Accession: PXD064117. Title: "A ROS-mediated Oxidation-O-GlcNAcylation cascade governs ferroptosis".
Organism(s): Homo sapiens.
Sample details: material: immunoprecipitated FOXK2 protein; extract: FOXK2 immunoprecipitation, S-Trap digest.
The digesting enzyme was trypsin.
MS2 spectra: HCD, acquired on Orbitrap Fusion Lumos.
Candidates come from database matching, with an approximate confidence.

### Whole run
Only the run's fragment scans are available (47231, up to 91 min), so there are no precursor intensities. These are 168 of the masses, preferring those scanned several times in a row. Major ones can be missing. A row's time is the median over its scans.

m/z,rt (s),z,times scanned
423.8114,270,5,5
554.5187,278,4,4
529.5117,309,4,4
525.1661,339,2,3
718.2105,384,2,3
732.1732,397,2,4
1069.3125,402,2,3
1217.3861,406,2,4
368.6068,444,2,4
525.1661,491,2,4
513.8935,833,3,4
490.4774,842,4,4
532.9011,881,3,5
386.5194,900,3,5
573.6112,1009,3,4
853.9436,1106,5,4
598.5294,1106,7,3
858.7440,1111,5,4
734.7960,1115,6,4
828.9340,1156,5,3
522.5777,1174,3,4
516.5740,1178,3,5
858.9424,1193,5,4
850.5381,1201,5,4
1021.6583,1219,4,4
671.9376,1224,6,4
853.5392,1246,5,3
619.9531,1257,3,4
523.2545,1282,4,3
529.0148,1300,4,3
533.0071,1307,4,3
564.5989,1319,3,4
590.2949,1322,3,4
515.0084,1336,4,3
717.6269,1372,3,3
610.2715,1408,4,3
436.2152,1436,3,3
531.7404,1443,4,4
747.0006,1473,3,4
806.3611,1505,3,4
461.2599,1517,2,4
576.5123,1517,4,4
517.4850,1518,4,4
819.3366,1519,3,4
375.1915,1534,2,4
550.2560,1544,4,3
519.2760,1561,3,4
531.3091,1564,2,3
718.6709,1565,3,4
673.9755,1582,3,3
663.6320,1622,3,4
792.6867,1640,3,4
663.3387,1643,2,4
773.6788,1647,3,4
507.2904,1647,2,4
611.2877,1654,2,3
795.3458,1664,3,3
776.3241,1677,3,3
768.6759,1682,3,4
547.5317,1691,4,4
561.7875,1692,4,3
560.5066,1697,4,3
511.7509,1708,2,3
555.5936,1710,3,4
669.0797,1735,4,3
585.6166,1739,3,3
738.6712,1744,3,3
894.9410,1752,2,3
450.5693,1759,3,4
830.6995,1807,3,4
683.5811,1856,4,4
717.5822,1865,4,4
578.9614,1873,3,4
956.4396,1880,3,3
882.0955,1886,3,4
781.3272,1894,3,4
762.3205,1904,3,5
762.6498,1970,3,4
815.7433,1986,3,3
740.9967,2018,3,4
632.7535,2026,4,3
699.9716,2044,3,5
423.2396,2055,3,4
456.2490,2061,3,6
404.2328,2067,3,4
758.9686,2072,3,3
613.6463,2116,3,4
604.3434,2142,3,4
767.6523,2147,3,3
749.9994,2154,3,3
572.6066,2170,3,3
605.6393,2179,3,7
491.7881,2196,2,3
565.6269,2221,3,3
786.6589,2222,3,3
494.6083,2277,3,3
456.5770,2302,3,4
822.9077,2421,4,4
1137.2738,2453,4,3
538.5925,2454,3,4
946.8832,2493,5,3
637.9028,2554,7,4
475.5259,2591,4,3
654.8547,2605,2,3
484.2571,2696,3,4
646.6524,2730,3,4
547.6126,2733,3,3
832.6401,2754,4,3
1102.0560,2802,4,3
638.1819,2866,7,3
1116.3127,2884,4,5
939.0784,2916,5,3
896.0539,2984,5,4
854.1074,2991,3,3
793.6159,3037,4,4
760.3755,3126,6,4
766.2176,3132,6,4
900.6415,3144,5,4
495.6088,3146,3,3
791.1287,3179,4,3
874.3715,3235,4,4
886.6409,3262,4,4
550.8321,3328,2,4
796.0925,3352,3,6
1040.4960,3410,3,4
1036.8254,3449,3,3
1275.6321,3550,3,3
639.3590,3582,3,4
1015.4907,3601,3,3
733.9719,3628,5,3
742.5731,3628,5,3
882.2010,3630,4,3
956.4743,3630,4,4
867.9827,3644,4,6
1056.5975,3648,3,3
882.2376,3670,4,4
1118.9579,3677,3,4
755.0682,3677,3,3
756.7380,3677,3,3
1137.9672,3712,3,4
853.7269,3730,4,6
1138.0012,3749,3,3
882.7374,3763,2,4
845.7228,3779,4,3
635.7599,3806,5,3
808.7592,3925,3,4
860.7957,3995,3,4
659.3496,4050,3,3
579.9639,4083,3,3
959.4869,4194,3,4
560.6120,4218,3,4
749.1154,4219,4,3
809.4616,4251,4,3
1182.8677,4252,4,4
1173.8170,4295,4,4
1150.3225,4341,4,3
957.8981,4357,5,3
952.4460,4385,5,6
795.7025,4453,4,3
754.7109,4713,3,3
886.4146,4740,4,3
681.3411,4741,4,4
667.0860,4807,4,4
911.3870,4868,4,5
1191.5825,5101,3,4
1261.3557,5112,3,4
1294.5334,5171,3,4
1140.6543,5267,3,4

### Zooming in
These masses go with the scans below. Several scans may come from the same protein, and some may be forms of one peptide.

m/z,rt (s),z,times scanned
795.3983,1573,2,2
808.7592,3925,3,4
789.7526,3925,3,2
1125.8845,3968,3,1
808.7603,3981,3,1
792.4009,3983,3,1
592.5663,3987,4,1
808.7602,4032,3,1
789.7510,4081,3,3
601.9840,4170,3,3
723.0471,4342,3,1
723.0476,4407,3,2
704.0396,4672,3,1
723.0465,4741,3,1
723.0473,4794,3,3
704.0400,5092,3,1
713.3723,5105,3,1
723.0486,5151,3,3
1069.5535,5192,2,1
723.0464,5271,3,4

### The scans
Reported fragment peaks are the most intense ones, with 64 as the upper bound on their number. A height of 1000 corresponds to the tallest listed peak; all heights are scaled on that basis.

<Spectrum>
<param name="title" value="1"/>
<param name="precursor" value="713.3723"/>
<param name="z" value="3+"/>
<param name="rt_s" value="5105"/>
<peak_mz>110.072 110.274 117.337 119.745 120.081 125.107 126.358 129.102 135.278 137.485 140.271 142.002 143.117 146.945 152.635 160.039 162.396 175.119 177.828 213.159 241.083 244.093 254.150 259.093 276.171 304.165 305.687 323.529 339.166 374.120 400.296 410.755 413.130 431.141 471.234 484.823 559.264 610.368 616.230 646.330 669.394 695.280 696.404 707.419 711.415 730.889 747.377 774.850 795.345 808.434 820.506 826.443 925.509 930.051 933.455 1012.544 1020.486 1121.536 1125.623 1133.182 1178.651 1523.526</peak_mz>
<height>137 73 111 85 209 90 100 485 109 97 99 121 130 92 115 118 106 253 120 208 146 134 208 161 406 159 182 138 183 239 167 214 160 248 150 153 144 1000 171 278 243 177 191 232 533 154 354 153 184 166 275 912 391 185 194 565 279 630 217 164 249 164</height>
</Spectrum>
Sequences that fit: {"[Formyl]-TEDGEGIVIALSVDTPPAAVR": "85%"}
Source protein: Forkhead box protein K2 (FOXK2, Q01167)
Annotation: y1 (175.12), b2-H2O (241.08), internal GEG (244.09), b2 (259.09), y6(2+) (305.69), b3 (374.12), b4-H2O (413.13), b4 (431.14), y6 (610.37), y14-NH3(2+) (696.40), y7 (711.42), y8-H2O (808.43), y8 (826.44), y9 (925.51), y10 (1012.54), y11 (1125.62), y12-H2O (1178.65)

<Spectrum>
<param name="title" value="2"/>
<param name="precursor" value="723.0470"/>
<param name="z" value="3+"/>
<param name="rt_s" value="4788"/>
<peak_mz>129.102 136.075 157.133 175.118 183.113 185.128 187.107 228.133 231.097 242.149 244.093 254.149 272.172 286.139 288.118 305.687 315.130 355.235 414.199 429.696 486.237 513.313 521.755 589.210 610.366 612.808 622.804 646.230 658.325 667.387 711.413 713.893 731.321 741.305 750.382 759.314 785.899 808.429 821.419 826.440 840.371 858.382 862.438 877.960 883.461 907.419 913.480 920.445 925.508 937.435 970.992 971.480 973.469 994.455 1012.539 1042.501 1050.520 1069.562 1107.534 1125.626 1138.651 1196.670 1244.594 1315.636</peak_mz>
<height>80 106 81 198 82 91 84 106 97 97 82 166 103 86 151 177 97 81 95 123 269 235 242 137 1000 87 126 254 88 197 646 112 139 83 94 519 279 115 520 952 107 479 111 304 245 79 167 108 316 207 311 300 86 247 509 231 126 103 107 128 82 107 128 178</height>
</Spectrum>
Sequences that fit: {"TE[Carbamidomethyl]DGEGIVIALSVDTPPAAVR": "35%", "TED[Carbamidomethyl]GEGIVIALSVDTPPAAVR": "20%", "TEDGE[Carbamidomethyl]GIVIALSVDTPPAAVR": "15%"}
The site of the modification is ambiguous.
Source protein: Forkhead box protein K2 (FOXK2, Q01167), if the peptide is right
Annotation (first sequence): internal IA-CO (157.13), y1 (175.12), internal IA (185.13), internal SV (187.11), internal AAV (242.15), internal GEG (244.09), b2 (288.12), y6(2+) (305.69), y5 (513.31), b5 (589.21), y6 (610.37), b6 (646.23), y7 (711.41), a7 (731.32), b7-H2O (741.31), b7 (759.31), y8-H2O (808.43), y8 (826.44), b8-H2O (840.37), b8 (858.38), y9 (925.51), y10 (1012.54), b10 (1042.50), y11 (1125.63), y12 (1196.67)

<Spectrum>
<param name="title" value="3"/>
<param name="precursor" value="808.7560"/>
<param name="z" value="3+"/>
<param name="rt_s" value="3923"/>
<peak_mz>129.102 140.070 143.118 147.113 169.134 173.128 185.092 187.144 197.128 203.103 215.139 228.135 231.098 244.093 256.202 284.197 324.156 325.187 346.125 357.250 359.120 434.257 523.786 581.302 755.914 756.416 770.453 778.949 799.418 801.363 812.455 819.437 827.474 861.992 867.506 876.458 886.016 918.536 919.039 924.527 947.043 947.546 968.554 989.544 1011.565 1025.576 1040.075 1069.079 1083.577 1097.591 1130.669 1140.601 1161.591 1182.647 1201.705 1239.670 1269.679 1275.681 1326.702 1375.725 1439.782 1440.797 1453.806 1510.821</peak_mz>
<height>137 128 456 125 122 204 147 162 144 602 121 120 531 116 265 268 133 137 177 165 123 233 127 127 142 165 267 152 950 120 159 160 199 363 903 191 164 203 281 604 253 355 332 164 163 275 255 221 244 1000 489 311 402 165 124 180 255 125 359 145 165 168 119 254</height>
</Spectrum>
Sequences that fit: {"TEDGEGIVIALSVD[Carbamidomethyl]TPPAAVREK": "65%", "TEDGEGIVIALSVDTPPAAVRE[Carbamidomethyl]K": "5%"}
The site of the modification is ambiguous.
Source protein: Forkhead box protein K2 (FOXK2, Q01167), if the peptide is right
Annotation (first sequence): y1-H2O (129.10), y1 (147.11), a2 (203.10), b2 (231.10), internal GEG (244.09), internal VIA (284.20), b3 (346.13), internal DGEG (359.12), y8(2+) (434.26), y14(2+) (755.91), y14(2+) isotope (756.42), y7 (770.45), b8 (801.36), y15(2+) (812.46), y16(2+) (861.99), y8 (867.51), y17(2+) (918.54), y17(2+) isotope (919.04), y18(2+) (947.04), y18(2+) isotope (947.55), y9 (968.55), y19(2+) (1011.57), y20(2+) (1040.08), y21(2+) (1097.59), y10 (1140.60), y11 (1239.67), y12 (1326.70), y13 (1439.78), y13 isotope (1440.80), y14 (1510.82)

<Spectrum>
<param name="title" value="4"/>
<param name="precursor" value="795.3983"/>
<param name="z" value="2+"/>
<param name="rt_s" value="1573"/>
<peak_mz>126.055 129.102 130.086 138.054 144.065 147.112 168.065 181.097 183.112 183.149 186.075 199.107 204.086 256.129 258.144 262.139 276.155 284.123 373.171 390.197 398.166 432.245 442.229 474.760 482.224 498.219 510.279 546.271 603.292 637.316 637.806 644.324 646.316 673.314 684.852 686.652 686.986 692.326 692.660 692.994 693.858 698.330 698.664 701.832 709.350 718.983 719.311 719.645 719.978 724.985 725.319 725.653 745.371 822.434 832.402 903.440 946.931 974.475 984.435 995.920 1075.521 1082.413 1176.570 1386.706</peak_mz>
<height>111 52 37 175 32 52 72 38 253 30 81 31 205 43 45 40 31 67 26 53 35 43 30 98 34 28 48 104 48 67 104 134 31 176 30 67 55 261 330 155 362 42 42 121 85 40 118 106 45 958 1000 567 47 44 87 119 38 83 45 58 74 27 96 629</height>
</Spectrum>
Sequences that fit: {"LPTTAASTPDAVDK + O-linked sugar of composition HexNAc1 (+203.079 Da) (site open)": "90%"}
Source protein: Amyloid-beta precursor protein (APP, P05067)
Annotation: y1-H2O (129.10), y1-NH3 (130.09), ox HexNAc fragment (138.05), ox HexNAc fragment (144.07), y1 (147.11), ox HexNAc-2H2O (168.07), a2 (183.15), ox HexNAc-H2O (186.08), ox HexNAc (204.09), y2 (262.14), internal PDA (284.12), y4 (432.25), internal PTTAA (442.23), internal PDAVD (498.22), y13(2+) (637.32), y6 (644.32), Y0(2+) (693.86), y7 (745.37), b9-H2O (822.43), y8 (832.40), y9 (903.44), y10 (974.48), y11 (1075.52), y12 (1176.57), Y0 (1386.71)

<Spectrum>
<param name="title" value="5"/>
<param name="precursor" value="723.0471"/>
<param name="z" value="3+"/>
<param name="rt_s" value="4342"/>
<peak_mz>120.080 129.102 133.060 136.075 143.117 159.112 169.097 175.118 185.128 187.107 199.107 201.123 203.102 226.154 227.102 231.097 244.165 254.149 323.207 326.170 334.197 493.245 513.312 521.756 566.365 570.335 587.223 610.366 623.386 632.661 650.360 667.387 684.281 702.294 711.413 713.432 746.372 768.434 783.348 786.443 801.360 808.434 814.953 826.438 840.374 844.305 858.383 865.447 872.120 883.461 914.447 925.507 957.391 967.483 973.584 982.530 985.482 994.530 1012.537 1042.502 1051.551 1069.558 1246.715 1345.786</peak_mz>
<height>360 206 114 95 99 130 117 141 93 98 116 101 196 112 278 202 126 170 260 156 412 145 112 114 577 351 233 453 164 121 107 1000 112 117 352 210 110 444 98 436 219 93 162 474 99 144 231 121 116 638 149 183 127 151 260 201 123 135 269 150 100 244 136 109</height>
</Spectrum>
Sequences that fit: no confident match

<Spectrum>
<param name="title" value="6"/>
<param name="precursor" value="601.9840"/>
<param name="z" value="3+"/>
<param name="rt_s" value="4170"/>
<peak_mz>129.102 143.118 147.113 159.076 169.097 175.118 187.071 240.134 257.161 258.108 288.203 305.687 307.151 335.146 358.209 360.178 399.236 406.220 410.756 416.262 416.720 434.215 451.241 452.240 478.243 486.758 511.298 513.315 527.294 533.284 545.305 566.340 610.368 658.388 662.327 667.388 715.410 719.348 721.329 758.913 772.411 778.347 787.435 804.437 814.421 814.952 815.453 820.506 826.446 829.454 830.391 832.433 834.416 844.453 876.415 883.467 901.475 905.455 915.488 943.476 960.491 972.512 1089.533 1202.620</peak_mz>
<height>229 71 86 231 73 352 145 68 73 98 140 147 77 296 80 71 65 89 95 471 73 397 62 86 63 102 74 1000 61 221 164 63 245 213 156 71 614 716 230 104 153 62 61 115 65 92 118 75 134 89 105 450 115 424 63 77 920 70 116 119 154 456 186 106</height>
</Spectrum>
Sequences that fit: {"KEVTGSIQ[Deamidated]LC[Carbamidomethyl]RDAGIR": "70%"}
Source protein: Sarcoplasmic/endoplasmic reticulum calcium ATPase 1 (ATP2A1, O14983), if the peptide is right
Annotation: y1 (175.12), b2-H2O (240.13), y2 (288.20), b7(2+) (358.21), y4-NH3 (399.24), y4 (416.26), b7 (715.41), b8-H2O (826.45), y7-NH3 (830.39), b8 (844.45), y8-NH3 (943.48), y8 (960.49), y9 (1089.53), y10 (1202.62)

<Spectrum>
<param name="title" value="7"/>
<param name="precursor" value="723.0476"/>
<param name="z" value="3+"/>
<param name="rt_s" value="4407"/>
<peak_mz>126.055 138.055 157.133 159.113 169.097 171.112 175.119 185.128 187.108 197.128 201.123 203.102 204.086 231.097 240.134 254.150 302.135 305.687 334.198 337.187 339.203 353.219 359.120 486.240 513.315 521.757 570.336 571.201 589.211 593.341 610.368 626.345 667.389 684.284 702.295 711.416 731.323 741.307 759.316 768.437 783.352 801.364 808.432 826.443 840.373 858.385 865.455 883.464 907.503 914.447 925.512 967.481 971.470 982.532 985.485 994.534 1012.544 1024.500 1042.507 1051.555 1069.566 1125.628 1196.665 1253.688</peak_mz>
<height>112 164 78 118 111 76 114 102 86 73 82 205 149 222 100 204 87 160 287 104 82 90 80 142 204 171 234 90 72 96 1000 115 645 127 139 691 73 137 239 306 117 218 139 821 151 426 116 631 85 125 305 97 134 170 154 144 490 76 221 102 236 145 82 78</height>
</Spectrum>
Sequences that fit: {"TED[Carbamidomethyl]GEGIVIALSVDTPPAAVR": "35%", "TEDGE[Carbamidomethyl]GIVIALSVDTPPAAVR": "30%"}
The site of the modification is ambiguous.
Source protein: Forkhead box protein K2 (FOXK2, Q01167), if the peptide is right
Annotation (first sequence): internal IA-CO (157.13), internal SV-CO (159.11), internal PA (169.10), internal GI (171.11), y1 (175.12), internal IA (185.13), internal SV (187.11), internal LS (201.12), a2 (203.10), b2 (231.10), internal PAA (240.13), internal SVD (302.14), y6(2+) (305.69), internal PPAA (337.19), internal PAAV (339.20), internal ED[Carbamidomethyl]G (359.12), y5 (513.32), b5-H2O (571.20), b5 (589.21), y6-NH3 (593.34), y6 (610.37), y7 (711.42), a7 (731.32), b7-H2O (741.31), b7 (759.32), y8-H2O (808.43), y8 (826.44), b8-H2O (840.37), b8 (858.39), y9-H2O (907.50), y9 (925.51), b9 (971.47), y10-H2O (994.53), y10 (1012.54), b10-H2O (1024.50), b10 (1042.51), y11 (1125.63), y12 (1196.67)

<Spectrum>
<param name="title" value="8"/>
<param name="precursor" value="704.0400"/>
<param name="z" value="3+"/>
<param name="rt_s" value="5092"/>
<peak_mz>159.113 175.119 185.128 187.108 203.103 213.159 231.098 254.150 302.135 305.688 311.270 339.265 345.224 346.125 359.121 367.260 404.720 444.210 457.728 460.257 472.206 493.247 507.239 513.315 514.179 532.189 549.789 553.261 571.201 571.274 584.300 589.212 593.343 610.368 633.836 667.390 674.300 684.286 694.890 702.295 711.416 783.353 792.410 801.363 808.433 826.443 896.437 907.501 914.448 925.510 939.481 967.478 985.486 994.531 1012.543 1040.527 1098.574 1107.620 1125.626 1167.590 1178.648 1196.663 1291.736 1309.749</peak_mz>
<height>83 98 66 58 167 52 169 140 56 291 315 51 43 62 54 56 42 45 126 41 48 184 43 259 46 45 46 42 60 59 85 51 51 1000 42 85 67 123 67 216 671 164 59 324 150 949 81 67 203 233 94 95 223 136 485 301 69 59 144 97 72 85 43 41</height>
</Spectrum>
Against scan 1, the neutral mass is about 28.00 Da lighter. The peaks in common include scan 1's y1, y6, y6(2+), y7, y8, y9, y10 and y11. Moved by the same mass: scan 1's b2 to 231.10, b3 to 346.13.
Sequences that fit: {"TEDGEGIVIALSVDTPPAAVR": "99%"}
Source protein: Forkhead box protein K2 (FOXK2, Q01167)
Annotation: internal SV-CO (159.11), y1 (175.12), internal IA (185.13), internal SV (187.11), a2 (203.10), internal IV (213.16), b2 (231.10), internal SVD (302.14), y6(2+) (305.69), y3 (345.22), b3 (346.13), internal DGEG (359.12), y8-H2O(2+) (404.72), y5 (513.32), b5-H2O (514.18), b5 (532.19), b6-H2O (571.20), b6 (589.21), y6-NH3 (593.34), y6 (610.37), a7 (674.30), b7-H2O (684.29), b7 (702.30), y7 (711.42), b8-H2O (783.35), b8 (801.36), y8-H2O (808.43), y8 (826.44), b9-H2O (896.44), y9-H2O (907.50), b9 (914.45), y9 (925.51), b10-H2O (967.48), b10 (985.49), y10-H2O (994.53), y10 (1012.54), b11 (1098.57), y11-H2O (1107.62), y11 (1125.63), b12-H2O (1167.59), y12-H2O (1178.65), y12 (1196.66), y13-H2O (1291.74), y13 (1309.75)

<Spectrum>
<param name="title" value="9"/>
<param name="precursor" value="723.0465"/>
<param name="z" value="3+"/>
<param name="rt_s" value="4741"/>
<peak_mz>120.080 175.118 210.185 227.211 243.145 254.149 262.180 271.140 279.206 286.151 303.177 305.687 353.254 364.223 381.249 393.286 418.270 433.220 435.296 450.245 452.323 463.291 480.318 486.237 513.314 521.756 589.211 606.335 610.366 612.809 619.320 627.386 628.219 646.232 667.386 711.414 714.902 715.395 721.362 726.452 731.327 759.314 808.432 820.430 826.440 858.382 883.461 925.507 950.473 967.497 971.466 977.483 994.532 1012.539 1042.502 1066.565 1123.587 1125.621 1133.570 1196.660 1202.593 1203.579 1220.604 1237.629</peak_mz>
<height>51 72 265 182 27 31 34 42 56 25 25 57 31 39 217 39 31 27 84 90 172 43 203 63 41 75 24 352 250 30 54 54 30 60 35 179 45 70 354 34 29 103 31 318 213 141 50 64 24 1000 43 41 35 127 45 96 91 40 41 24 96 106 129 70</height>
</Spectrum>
Sequences that fit: {"TED[Carbamidomethyl]GEGIVIALSVDTPPAAVR": "20%", "[Carbamidomethyl]-TEDGEGIVIALSVDTPPAAVR": "20%", "TE[Carbamidomethyl]DGEGIVIALSVDTPPAAVR": "20%", "TEDGE[Carbamidomethyl]GIVIALSVDTPPAAVR": "15%"}
The site of the modification is ambiguous.
Source protein: Forkhead box protein K2 (FOXK2, Q01167), if the peptide is right
Annotation (first sequence): y1 (175.12), y6(2+) (305.69), y5 (513.31), b5 (589.21), y6 (610.37), b6-H2O (628.22), b6 (646.23), y7 (711.41), b7 (759.31), y8-H2O (808.43), y8 (826.44), b8 (858.38), y9 (925.51), b9 (971.47), y10-H2O (994.53), y10 (1012.54), b10 (1042.50), y11 (1125.62), y12 (1196.66)

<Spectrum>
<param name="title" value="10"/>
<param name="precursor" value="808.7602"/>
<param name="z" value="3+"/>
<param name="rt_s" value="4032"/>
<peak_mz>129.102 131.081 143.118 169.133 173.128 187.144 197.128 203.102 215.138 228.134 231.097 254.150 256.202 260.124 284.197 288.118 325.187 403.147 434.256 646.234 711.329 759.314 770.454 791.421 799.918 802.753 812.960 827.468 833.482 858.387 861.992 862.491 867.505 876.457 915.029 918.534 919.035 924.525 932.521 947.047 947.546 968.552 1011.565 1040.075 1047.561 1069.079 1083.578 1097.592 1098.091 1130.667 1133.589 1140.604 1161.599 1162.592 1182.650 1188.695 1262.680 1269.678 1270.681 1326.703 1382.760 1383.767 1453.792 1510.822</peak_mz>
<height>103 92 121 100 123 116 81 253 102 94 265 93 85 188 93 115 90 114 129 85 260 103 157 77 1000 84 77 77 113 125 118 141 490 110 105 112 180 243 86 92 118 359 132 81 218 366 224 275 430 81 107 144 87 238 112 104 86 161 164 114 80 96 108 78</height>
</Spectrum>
Sequences that fit: {"TEDGE[Carbamidomethyl]GIVIALSVDTPPAAVREK": "40%", "TED[Carbamidomethyl]GEGIVIALSVDTPPAAVREK": "10%", "TE[Carbamidomethyl]DGEGIVIALSVDTPPAAVREK": "10%", "[Carbamidomethyl]-TEDGEGIVIALSVDTPPAAVREK": "5%"}
The site of the modification is ambiguous.
Source protein: Forkhead box protein K2 (FOXK2, Q01167), if the peptide is right
Annotation (first sequence): y1-H2O (129.10), a2 (203.10), b2 (231.10), internal VIA (284.20), b4 (403.15), y8(2+) (434.26), b6 (646.23), b7 (759.31), y7 (770.45), precursor-H2O(3+) (802.75), y16(2+) (833.48), b8 (858.39), y8 (867.51), y18(2+) (918.53), y18(2+) isotope (919.04), y9 (968.55), y19(2+) (1011.57), y20(2+) (1040.08), y10 (1083.58), y21(2+) (1097.59), y21(2+) isotope (1098.09), y11 (1182.65), y12 (1269.68), y12 isotope (1270.68), y13 (1382.76), y13 isotope (1383.77), y14 (1453.79)

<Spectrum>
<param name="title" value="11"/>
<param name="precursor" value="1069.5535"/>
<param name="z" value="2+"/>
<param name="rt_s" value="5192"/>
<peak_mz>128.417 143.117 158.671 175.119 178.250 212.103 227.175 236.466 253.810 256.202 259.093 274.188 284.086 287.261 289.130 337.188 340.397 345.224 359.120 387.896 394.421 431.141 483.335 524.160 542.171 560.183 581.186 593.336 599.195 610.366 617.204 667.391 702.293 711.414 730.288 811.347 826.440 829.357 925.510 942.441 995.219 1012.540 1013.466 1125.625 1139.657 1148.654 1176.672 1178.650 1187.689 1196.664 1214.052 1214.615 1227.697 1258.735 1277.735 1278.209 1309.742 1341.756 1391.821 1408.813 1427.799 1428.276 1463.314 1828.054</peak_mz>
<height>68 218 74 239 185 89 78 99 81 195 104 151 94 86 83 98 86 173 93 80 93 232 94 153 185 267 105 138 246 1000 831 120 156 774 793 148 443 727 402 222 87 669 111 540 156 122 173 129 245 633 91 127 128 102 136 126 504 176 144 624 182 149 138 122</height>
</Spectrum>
The same neutral mass as scan 1, in a different charge state. Shared peaks include scan 1's b4, y1, y6, y7, y8, y9, y10 and y11.
Sequences that fit: {"[Formyl]-TEDGEGIVIALSVDTPPAAVR": "85%"}
Source protein: Forkhead box protein K2 (FOXK2, Q01167)
Annotation: y1 (175.12), b2 (259.09), y2 (274.19), internal PPAA (337.19), y3 (345.22), internal DGEG (359.12), b4 (431.14), b5-H2O (542.17), b5 (560.18), y6-NH3 (593.34), b6-H2O (599.20), y6 (610.37), b6 (617.20), a7 (702.29), y7 (711.41), b7 (730.29), b8-H2O (811.35), y8 (826.44), b8 (829.36), y9 (925.51), b9 (942.44), y10 (1012.54), y11 (1125.63), y12-H2O (1178.65), y12 (1196.66), y13 (1309.74), y14 (1408.81)

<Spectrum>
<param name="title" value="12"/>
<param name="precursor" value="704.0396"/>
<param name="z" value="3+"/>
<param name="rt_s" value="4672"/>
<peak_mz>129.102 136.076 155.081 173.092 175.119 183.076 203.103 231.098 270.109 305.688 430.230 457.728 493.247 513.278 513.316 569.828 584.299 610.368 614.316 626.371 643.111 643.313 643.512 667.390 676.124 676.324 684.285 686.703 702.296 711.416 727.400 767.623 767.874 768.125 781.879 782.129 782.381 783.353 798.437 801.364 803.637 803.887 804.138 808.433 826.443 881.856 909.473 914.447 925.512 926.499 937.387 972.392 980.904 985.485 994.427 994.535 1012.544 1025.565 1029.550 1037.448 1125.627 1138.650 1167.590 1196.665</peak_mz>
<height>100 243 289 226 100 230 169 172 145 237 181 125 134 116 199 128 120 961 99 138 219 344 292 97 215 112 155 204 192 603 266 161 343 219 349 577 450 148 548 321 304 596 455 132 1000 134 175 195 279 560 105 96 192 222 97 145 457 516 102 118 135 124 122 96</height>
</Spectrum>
The same precursor as scan 8, but 7 min earlier. Recurring here: scan 8's y6, y6(2+), y7, y8, y9, y10, y11 and y12.
Sequences that fit: {"TEDGEGIVIALSVDTPPAAVR": "99%"}
Source protein: Forkhead box protein K2 (FOXK2, Q01167)
Annotation: y1 (175.12), a2 (203.10), b2 (231.10), y6(2+) (305.69), y5 (513.32), y6 (610.37), b7-H2O (684.29), b7 (702.30), y7 (711.42), b8-H2O (783.35), b8 (801.36), y8-H2O (808.43), y8 (826.44), b9 (914.45), y9 (925.51), b10 (985.49), y10-H2O (994.54), y10 (1012.54), y11 (1125.63), b12-H2O (1167.59), y12 (1196.67)

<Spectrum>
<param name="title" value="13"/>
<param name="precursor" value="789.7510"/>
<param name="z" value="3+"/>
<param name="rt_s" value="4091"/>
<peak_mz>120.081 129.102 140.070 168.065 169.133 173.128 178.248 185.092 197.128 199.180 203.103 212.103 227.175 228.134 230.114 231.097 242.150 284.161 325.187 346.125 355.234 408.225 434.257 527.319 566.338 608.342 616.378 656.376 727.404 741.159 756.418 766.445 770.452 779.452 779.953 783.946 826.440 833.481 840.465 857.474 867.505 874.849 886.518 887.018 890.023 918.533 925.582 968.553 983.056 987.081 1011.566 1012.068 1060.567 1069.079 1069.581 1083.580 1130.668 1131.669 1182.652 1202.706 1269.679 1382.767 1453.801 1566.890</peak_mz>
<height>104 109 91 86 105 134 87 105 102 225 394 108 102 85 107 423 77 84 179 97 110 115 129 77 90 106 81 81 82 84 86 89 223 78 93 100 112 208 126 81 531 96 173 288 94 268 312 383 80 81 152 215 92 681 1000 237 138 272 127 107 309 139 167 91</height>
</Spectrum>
Against scan 8, this peptide measures about 257.13 Da heavier. Shared peaks include that scan's b2 and b3. Shifted by that mass, divided by the ion's charge: scan 8's y5 to 770.45 (y7 here), y6 to 867.51 (y8 here), y6(2+) to 434.26 (y8(2+) here), y7 to 968.55 (y9 here), y8 to 1083.58 (y10 here).
Sequences that fit: {"TEDGEGIVIALSVDTPPAAVREK": "99%"}
Source protein: Forkhead box protein K2 (FOXK2, Q01167)
Annotation: y1-H2O (129.10), a2 (203.10), b2 (231.10), internal AAV (242.15), b3 (346.13), y8(2+) (434.26), y6-NH3 (656.38), y14(2+) (727.40), y7 (770.45), y15(2+) (783.95), y16(2+) (833.48), y8 (867.51), y17(2+) (890.02), y18(2+) (918.53), y9 (968.55), y19(2+) (983.06), y20(2+) (1011.57), y20(2+) isotope (1012.07), y21-NH3(2+) (1060.57), y21(2+) (1069.08), y21(2+) isotope (1069.58), y10 (1083.58), y11 (1182.65), y12 (1269.68), y13 (1382.77), y14 (1453.80), y15 (1566.89)
Likely also present: IIQTAQTTPVQTVTIVQQAPLGQHQLPIK, 4+, precursor 788.70. Ions: b2 (227.18), b3 (355.23), b5 (527.32), b8 (857.47), y10 (1130.67)

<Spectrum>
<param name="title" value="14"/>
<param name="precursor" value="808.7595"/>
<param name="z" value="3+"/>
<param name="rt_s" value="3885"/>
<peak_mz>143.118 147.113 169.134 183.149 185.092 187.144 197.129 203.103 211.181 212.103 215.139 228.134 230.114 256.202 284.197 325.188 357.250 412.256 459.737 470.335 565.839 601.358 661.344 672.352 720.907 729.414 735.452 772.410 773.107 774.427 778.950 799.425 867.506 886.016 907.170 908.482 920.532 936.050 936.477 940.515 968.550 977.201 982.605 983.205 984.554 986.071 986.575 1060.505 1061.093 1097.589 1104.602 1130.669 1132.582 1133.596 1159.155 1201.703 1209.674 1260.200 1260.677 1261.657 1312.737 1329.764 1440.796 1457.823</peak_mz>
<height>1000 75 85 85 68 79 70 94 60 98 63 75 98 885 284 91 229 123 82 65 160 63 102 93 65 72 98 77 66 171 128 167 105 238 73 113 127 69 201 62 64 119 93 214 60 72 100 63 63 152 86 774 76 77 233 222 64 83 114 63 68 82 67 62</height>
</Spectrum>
Sequences that fit: {"TED[Carbamidomethyl]GEGIVIALSVDTPPAAVREK": "10%", "TEDGEGIVIALSVD[Carbamidomethyl]TPPAAVREK": "10%", "TEDGE[Carbamidomethyl]GIVIALSVDTPPAAVREK": "10%"}
The site of the modification is ambiguous.
Source protein: Forkhead box protein K2 (FOXK2, Q01167), if the peptide is right
Annotation (first sequence): y1 (147.11), a2 (203.10), y8 (867.51), y9 (968.55), y21(2+) (1097.59)

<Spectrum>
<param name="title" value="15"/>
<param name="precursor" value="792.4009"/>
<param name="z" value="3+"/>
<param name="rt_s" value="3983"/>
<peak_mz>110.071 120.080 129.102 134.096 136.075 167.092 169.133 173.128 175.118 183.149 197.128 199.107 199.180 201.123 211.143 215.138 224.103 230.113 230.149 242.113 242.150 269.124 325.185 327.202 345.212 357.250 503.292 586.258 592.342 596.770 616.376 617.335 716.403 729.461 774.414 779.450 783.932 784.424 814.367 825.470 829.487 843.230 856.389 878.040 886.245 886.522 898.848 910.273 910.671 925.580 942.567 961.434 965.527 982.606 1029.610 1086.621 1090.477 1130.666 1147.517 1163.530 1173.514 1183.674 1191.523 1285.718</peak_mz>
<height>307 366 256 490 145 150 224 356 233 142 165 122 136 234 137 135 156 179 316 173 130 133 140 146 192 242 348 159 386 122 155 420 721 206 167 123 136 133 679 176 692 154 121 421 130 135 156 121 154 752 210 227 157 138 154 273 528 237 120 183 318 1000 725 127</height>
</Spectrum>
Sequences that fit: {"NRGEEIDFETPGSILVNTNLR selected as M+1": "90%"}
Source protein: Polycomb group protein ASXL1 (ASXL1, Q8IXJ9)
Annotation: immonium F (120.08), internal SI-CO (173.13), y1 (175.12), internal TP (199.11), internal SI (201.12), internal PGS-H2O (224.10), internal PGS (242.11), internal LVN (327.20), y4 (503.29), b5 (586.26), y11(2+) (592.34), y5 (617.34), y6 (716.40), b7 (814.37), y7 (829.49), y8 (942.57), b8 (961.43), y9 (1029.61), y10 (1086.62), b9 (1090.48), a10 (1163.53), b10-H2O (1173.51), y11 (1183.67), b10 (1191.52)

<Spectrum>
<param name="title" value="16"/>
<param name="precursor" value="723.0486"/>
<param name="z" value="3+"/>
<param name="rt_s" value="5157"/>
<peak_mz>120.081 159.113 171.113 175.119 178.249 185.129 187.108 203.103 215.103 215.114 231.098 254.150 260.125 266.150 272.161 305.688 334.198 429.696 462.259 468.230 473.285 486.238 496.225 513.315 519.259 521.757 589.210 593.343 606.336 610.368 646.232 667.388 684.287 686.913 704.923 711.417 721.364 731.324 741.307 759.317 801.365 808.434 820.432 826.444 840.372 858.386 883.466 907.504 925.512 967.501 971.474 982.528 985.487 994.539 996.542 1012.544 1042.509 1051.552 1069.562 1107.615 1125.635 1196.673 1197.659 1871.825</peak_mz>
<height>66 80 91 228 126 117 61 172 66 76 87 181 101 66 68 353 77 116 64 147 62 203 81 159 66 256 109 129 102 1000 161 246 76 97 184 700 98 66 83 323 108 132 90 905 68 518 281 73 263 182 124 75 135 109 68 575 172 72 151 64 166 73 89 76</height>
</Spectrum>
Sequences that fit: {"TED[Carbamidomethyl]GEGIVIALSVDTPPAAVR": "35%", "TEDGE[Carbamidomethyl]GIVIALSVDTPPAAVR": "35%"}
The site of the modification is ambiguous.
Source protein: Forkhead box protein K2 (FOXK2, Q01167), if the peptide is right
Annotation (first sequence): internal SV-CO (159.11), internal GI (171.11), y1 (175.12), internal IA (185.13), internal SV (187.11), a2 (203.10), internal VD (215.10), b2 (231.10), internal ALS-H2O (254.15), internal PPA (266.15), internal ALS (272.16), y6(2+) (305.69), y5 (513.32), b5 (589.21), y6-NH3 (593.34), y6 (610.37), b6 (646.23), y7 (711.42), a7 (731.32), b7-H2O (741.31), b7 (759.32), y8-H2O (808.43), y8 (826.44), b8-H2O (840.37), b8 (858.39), y9-H2O (907.50), y9 (925.51), b9 (971.47), y10-H2O (994.54), y10 (1012.54), b10 (1042.51), y11-H2O (1107.62), y11 (1125.64), y12 (1196.67)

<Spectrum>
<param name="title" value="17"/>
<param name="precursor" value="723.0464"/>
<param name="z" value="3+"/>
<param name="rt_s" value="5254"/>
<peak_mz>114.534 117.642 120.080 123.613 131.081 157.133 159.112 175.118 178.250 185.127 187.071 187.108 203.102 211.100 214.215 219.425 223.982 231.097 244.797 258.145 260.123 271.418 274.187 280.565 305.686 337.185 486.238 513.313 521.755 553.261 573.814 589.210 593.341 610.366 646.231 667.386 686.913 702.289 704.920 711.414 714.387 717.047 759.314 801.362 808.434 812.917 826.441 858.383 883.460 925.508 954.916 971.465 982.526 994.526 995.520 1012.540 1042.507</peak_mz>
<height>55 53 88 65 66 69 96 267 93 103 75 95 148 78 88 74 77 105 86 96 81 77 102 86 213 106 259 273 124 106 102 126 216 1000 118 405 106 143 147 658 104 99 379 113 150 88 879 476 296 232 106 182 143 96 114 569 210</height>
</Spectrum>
Sequences that fit: {"TED[Carbamidomethyl]GEGIVIALSVDTPPAAVR": "35%", "TEDGE[Carbamidomethyl]GIVIALSVDTPPAAVR": "35%"}
The site of the modification is ambiguous.
Source protein: Forkhead box protein K2 (FOXK2, Q01167), if the peptide is right
Annotation (first sequence): internal IA-CO (157.13), internal SV-CO (159.11), y1 (175.12), internal IA (185.13), internal GE (187.07), internal SV (187.11), a2 (203.10), b2 (231.10), y2 (274.19), y6(2+) (305.69), internal PPAA (337.19), y5 (513.31), b5 (589.21), y6-NH3 (593.34), y6 (610.37), b6 (646.23), y7 (711.41), precursor-H2O(3+) (717.05), b7 (759.31), y8-H2O (808.43), y8 (826.44), b8 (858.38), y9 (925.51), b9 (971.47), y10-H2O (994.53), y10-NH3 (995.52), y10 (1012.54), b10 (1042.51)

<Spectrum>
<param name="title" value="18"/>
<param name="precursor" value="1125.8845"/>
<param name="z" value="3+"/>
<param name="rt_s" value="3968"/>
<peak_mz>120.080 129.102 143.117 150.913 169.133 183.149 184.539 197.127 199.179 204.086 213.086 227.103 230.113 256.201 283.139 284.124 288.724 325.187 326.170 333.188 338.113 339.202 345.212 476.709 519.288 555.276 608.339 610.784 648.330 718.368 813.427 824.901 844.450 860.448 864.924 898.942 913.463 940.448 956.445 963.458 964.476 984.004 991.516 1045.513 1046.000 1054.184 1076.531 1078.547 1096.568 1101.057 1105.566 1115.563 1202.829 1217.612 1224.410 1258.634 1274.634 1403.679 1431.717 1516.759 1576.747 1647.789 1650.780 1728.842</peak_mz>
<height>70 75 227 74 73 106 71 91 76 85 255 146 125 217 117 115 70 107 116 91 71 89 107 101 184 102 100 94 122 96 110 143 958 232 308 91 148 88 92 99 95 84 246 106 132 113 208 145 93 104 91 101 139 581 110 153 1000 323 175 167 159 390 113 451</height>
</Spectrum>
Sequences that fit: {"TDPAGLSSPHLPGTSSAAPDLEGPEFPVESVASR": "90%"}
Source protein: Polycomb group protein ASXL1 (ASXL1, Q8IXJ9)
Annotation: immonium F (120.08), internal PV-CO (169.13), internal PV (197.13), internal DP (213.09), internal PE (227.10), internal SAA (230.11), internal DPA (284.12), internal PDL (326.17), y3 (333.19), internal PAGL (339.20), y5 (519.29), b6 (555.28), y6 (648.33), y8 (844.45), y16(2+) (864.92), b10 (963.46), y9 (991.52), b11 (1076.53), y11 (1217.61), y12 (1274.63), y13 (1403.68), y14 (1516.76), b17 (1576.75), b18 (1647.79), y16 (1728.84)

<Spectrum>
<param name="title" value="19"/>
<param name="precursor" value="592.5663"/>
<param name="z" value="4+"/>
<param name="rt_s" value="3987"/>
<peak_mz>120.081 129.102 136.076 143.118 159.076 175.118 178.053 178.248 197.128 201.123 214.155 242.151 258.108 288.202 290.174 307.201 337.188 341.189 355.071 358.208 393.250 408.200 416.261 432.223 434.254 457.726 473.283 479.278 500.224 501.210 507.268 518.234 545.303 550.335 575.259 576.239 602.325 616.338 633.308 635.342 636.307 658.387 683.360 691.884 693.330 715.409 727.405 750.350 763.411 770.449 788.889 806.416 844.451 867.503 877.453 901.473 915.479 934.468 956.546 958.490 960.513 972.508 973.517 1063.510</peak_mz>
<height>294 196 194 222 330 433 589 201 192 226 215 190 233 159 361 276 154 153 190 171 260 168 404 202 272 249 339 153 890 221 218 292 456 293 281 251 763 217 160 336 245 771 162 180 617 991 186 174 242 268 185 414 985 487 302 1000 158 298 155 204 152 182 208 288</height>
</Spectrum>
The same neutral mass as scan 13, in a different charge state, but 2 min earlier. Recurring here: that scan's y7, y8, y8(2+) and y14(2+).
Sequences that fit: {"TEDGEGIVIALSVDTPPAAVREK": "60%"}
Source protein: Forkhead box protein K2 (FOXK2, Q01167), if the peptide is right
Annotation: y1-H2O (129.10), y8(2+) (434.25), y12(2+) (635.34), y13(2+) (691.88), y14(2+) (727.41), y7 (770.45), y8 (867.50)

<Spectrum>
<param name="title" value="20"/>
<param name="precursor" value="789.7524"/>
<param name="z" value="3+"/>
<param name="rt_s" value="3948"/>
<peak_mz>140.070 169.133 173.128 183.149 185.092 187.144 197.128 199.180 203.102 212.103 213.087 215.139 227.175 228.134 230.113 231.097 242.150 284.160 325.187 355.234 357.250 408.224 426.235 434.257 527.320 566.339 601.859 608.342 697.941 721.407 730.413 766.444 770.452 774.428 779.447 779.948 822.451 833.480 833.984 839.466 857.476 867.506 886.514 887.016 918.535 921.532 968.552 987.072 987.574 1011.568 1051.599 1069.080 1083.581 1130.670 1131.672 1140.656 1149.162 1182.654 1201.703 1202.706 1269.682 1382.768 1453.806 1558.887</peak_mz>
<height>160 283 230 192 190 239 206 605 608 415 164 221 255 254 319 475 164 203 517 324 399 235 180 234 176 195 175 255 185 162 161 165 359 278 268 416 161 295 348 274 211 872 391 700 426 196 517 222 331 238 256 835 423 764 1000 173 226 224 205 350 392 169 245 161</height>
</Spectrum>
Same precursor as scan 13, but 2 min earlier. The peaks in common include that scan's y11, y12, y13, y14, y16(2+), y18(2+), y20(2+) and y21(2+).
Sequences that fit: {"TEDGEGIVIALSVDTPPAAVREK": "99%"}
Source protein: Forkhead box protein K2 (FOXK2, Q01167)
Annotation: a2 (203.10), b2-H2O (213.09), b2 (231.10), internal AAV (242.15), y8(2+) (434.26), y7 (770.45), y16(2+) (833.48), y16(2+) isotope (833.98), y8 (867.51), y18(2+) (918.54), y9 (968.55), y20(2+) (1011.57), y21(2+) (1069.08), y10 (1083.58), y11 (1182.65), y12 (1269.68), y13 (1382.77), y14 (1453.81)
Likely also present: IIQTAQTTPVQTVTIVQQAPLGQHQLPIK, 4+, precursor 788.70. Ions: b2 (227.18), b3 (355.23), y3 (357.25), b5 (527.32), b8 (857.48), y10 (1130.67), y11 (1201.70)

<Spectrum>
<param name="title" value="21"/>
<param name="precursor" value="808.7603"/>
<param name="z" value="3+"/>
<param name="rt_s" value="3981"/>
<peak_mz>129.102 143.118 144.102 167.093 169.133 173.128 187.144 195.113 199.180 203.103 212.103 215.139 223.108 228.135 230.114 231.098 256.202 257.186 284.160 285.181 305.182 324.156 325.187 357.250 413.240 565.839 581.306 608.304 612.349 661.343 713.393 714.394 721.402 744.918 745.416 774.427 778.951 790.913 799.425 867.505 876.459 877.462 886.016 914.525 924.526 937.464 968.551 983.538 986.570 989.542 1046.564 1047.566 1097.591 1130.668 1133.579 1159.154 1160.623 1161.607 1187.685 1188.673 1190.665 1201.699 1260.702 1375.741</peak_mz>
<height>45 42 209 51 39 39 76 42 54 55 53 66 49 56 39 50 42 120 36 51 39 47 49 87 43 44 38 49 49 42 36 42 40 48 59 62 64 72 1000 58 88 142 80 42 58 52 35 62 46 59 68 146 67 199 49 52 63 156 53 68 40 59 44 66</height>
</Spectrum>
Sequences that fit: no confident match

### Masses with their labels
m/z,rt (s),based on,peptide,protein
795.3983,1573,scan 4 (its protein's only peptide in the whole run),"LPTTAASTPDAVDK plus O-linked sugar of composition HexNAc1 (+203.079 Da), site not determined",APP (rests on one peptide)
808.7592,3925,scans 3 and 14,TEDGEGIVIALSVD[Carbamidomethyl]TPPAAVREK (uncertain),"FOXK2, if the peptide is right"
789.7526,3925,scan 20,TEDGEGIVIALSVDTPPAAVREK,FOXK2
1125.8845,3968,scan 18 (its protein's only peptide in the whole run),TDPAGLSSPHLPGTSSAAPDLEGPEFPVESVASR,ASXL1 (rests on one peptide)
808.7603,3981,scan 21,no label,-
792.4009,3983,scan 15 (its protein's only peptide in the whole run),NRGEEIDFETPGSILVNTNLR selected as M+1,ASXL1 (rests on one peptide)
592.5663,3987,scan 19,TEDGEGIVIALSVDTPPAAVREK (uncertain),"FOXK2, if the peptide is right"
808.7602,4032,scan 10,TEDGE[Carbamidomethyl]GIVIALSVDTPPAAVREK (only a guess),"FOXK2, if the peptide is right"
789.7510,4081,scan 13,TEDGEGIVIALSVDTPPAAVREK,FOXK2
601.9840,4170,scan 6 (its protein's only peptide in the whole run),KEVTGSIQ[Deamidated]LC[Carbamidomethyl]RDAGIR (uncertain),"ATP2A1, if the peptide is right (rests on one peptide)"
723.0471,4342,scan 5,no label,-
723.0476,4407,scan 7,TED[Carbamidomethyl]GEGIVIALSVDTPPAAVR (only a guess),"FOXK2, if the peptide is right"
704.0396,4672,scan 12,TEDGEGIVIALSVDTPPAAVR,FOXK2
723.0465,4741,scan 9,TED[Carbamidomethyl]GEGIVIALSVDTPPAAVR (only a guess),"FOXK2, if the peptide is right"
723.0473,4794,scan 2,TE[Carbamidomethyl]DGEGIVIALSVDTPPAAVR (only a guess),"FOXK2, if the peptide is right"
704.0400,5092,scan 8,TEDGEGIVIALSVDTPPAAVR,FOXK2
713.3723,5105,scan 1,[Formyl]-TEDGEGIVIALSVDTPPAAVR,FOXK2
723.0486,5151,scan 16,TED[Carbamidomethyl]GEGIVIALSVDTPPAAVR (only a guess),"FOXK2, if the peptide is right"
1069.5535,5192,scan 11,[Formyl]-TEDGEGIVIALSVDTPPAAVR,FOXK2
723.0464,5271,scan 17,TED[Carbamidomethyl]GEGIVIALSVDTPPAAVR (only a guess),"FOXK2, if the peptide is right"

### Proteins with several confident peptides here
- Scans 1, 8, 11, 12, 13 and 20: 2 peptides of Forkhead box protein K2 (FOXK2, Q01167). These scans cover residues 634-656 of its 660 residues. Scans 2, 3, 7, 9, 10, 14, 16, 17 and 19 may belong here too.
- Scans 15 and 18: 2 peptides of Polycomb group protein ASXL1 (ASXL1, Q8IXJ9). These scans cover residues 245-265 and 456-489 of its 1541 residues.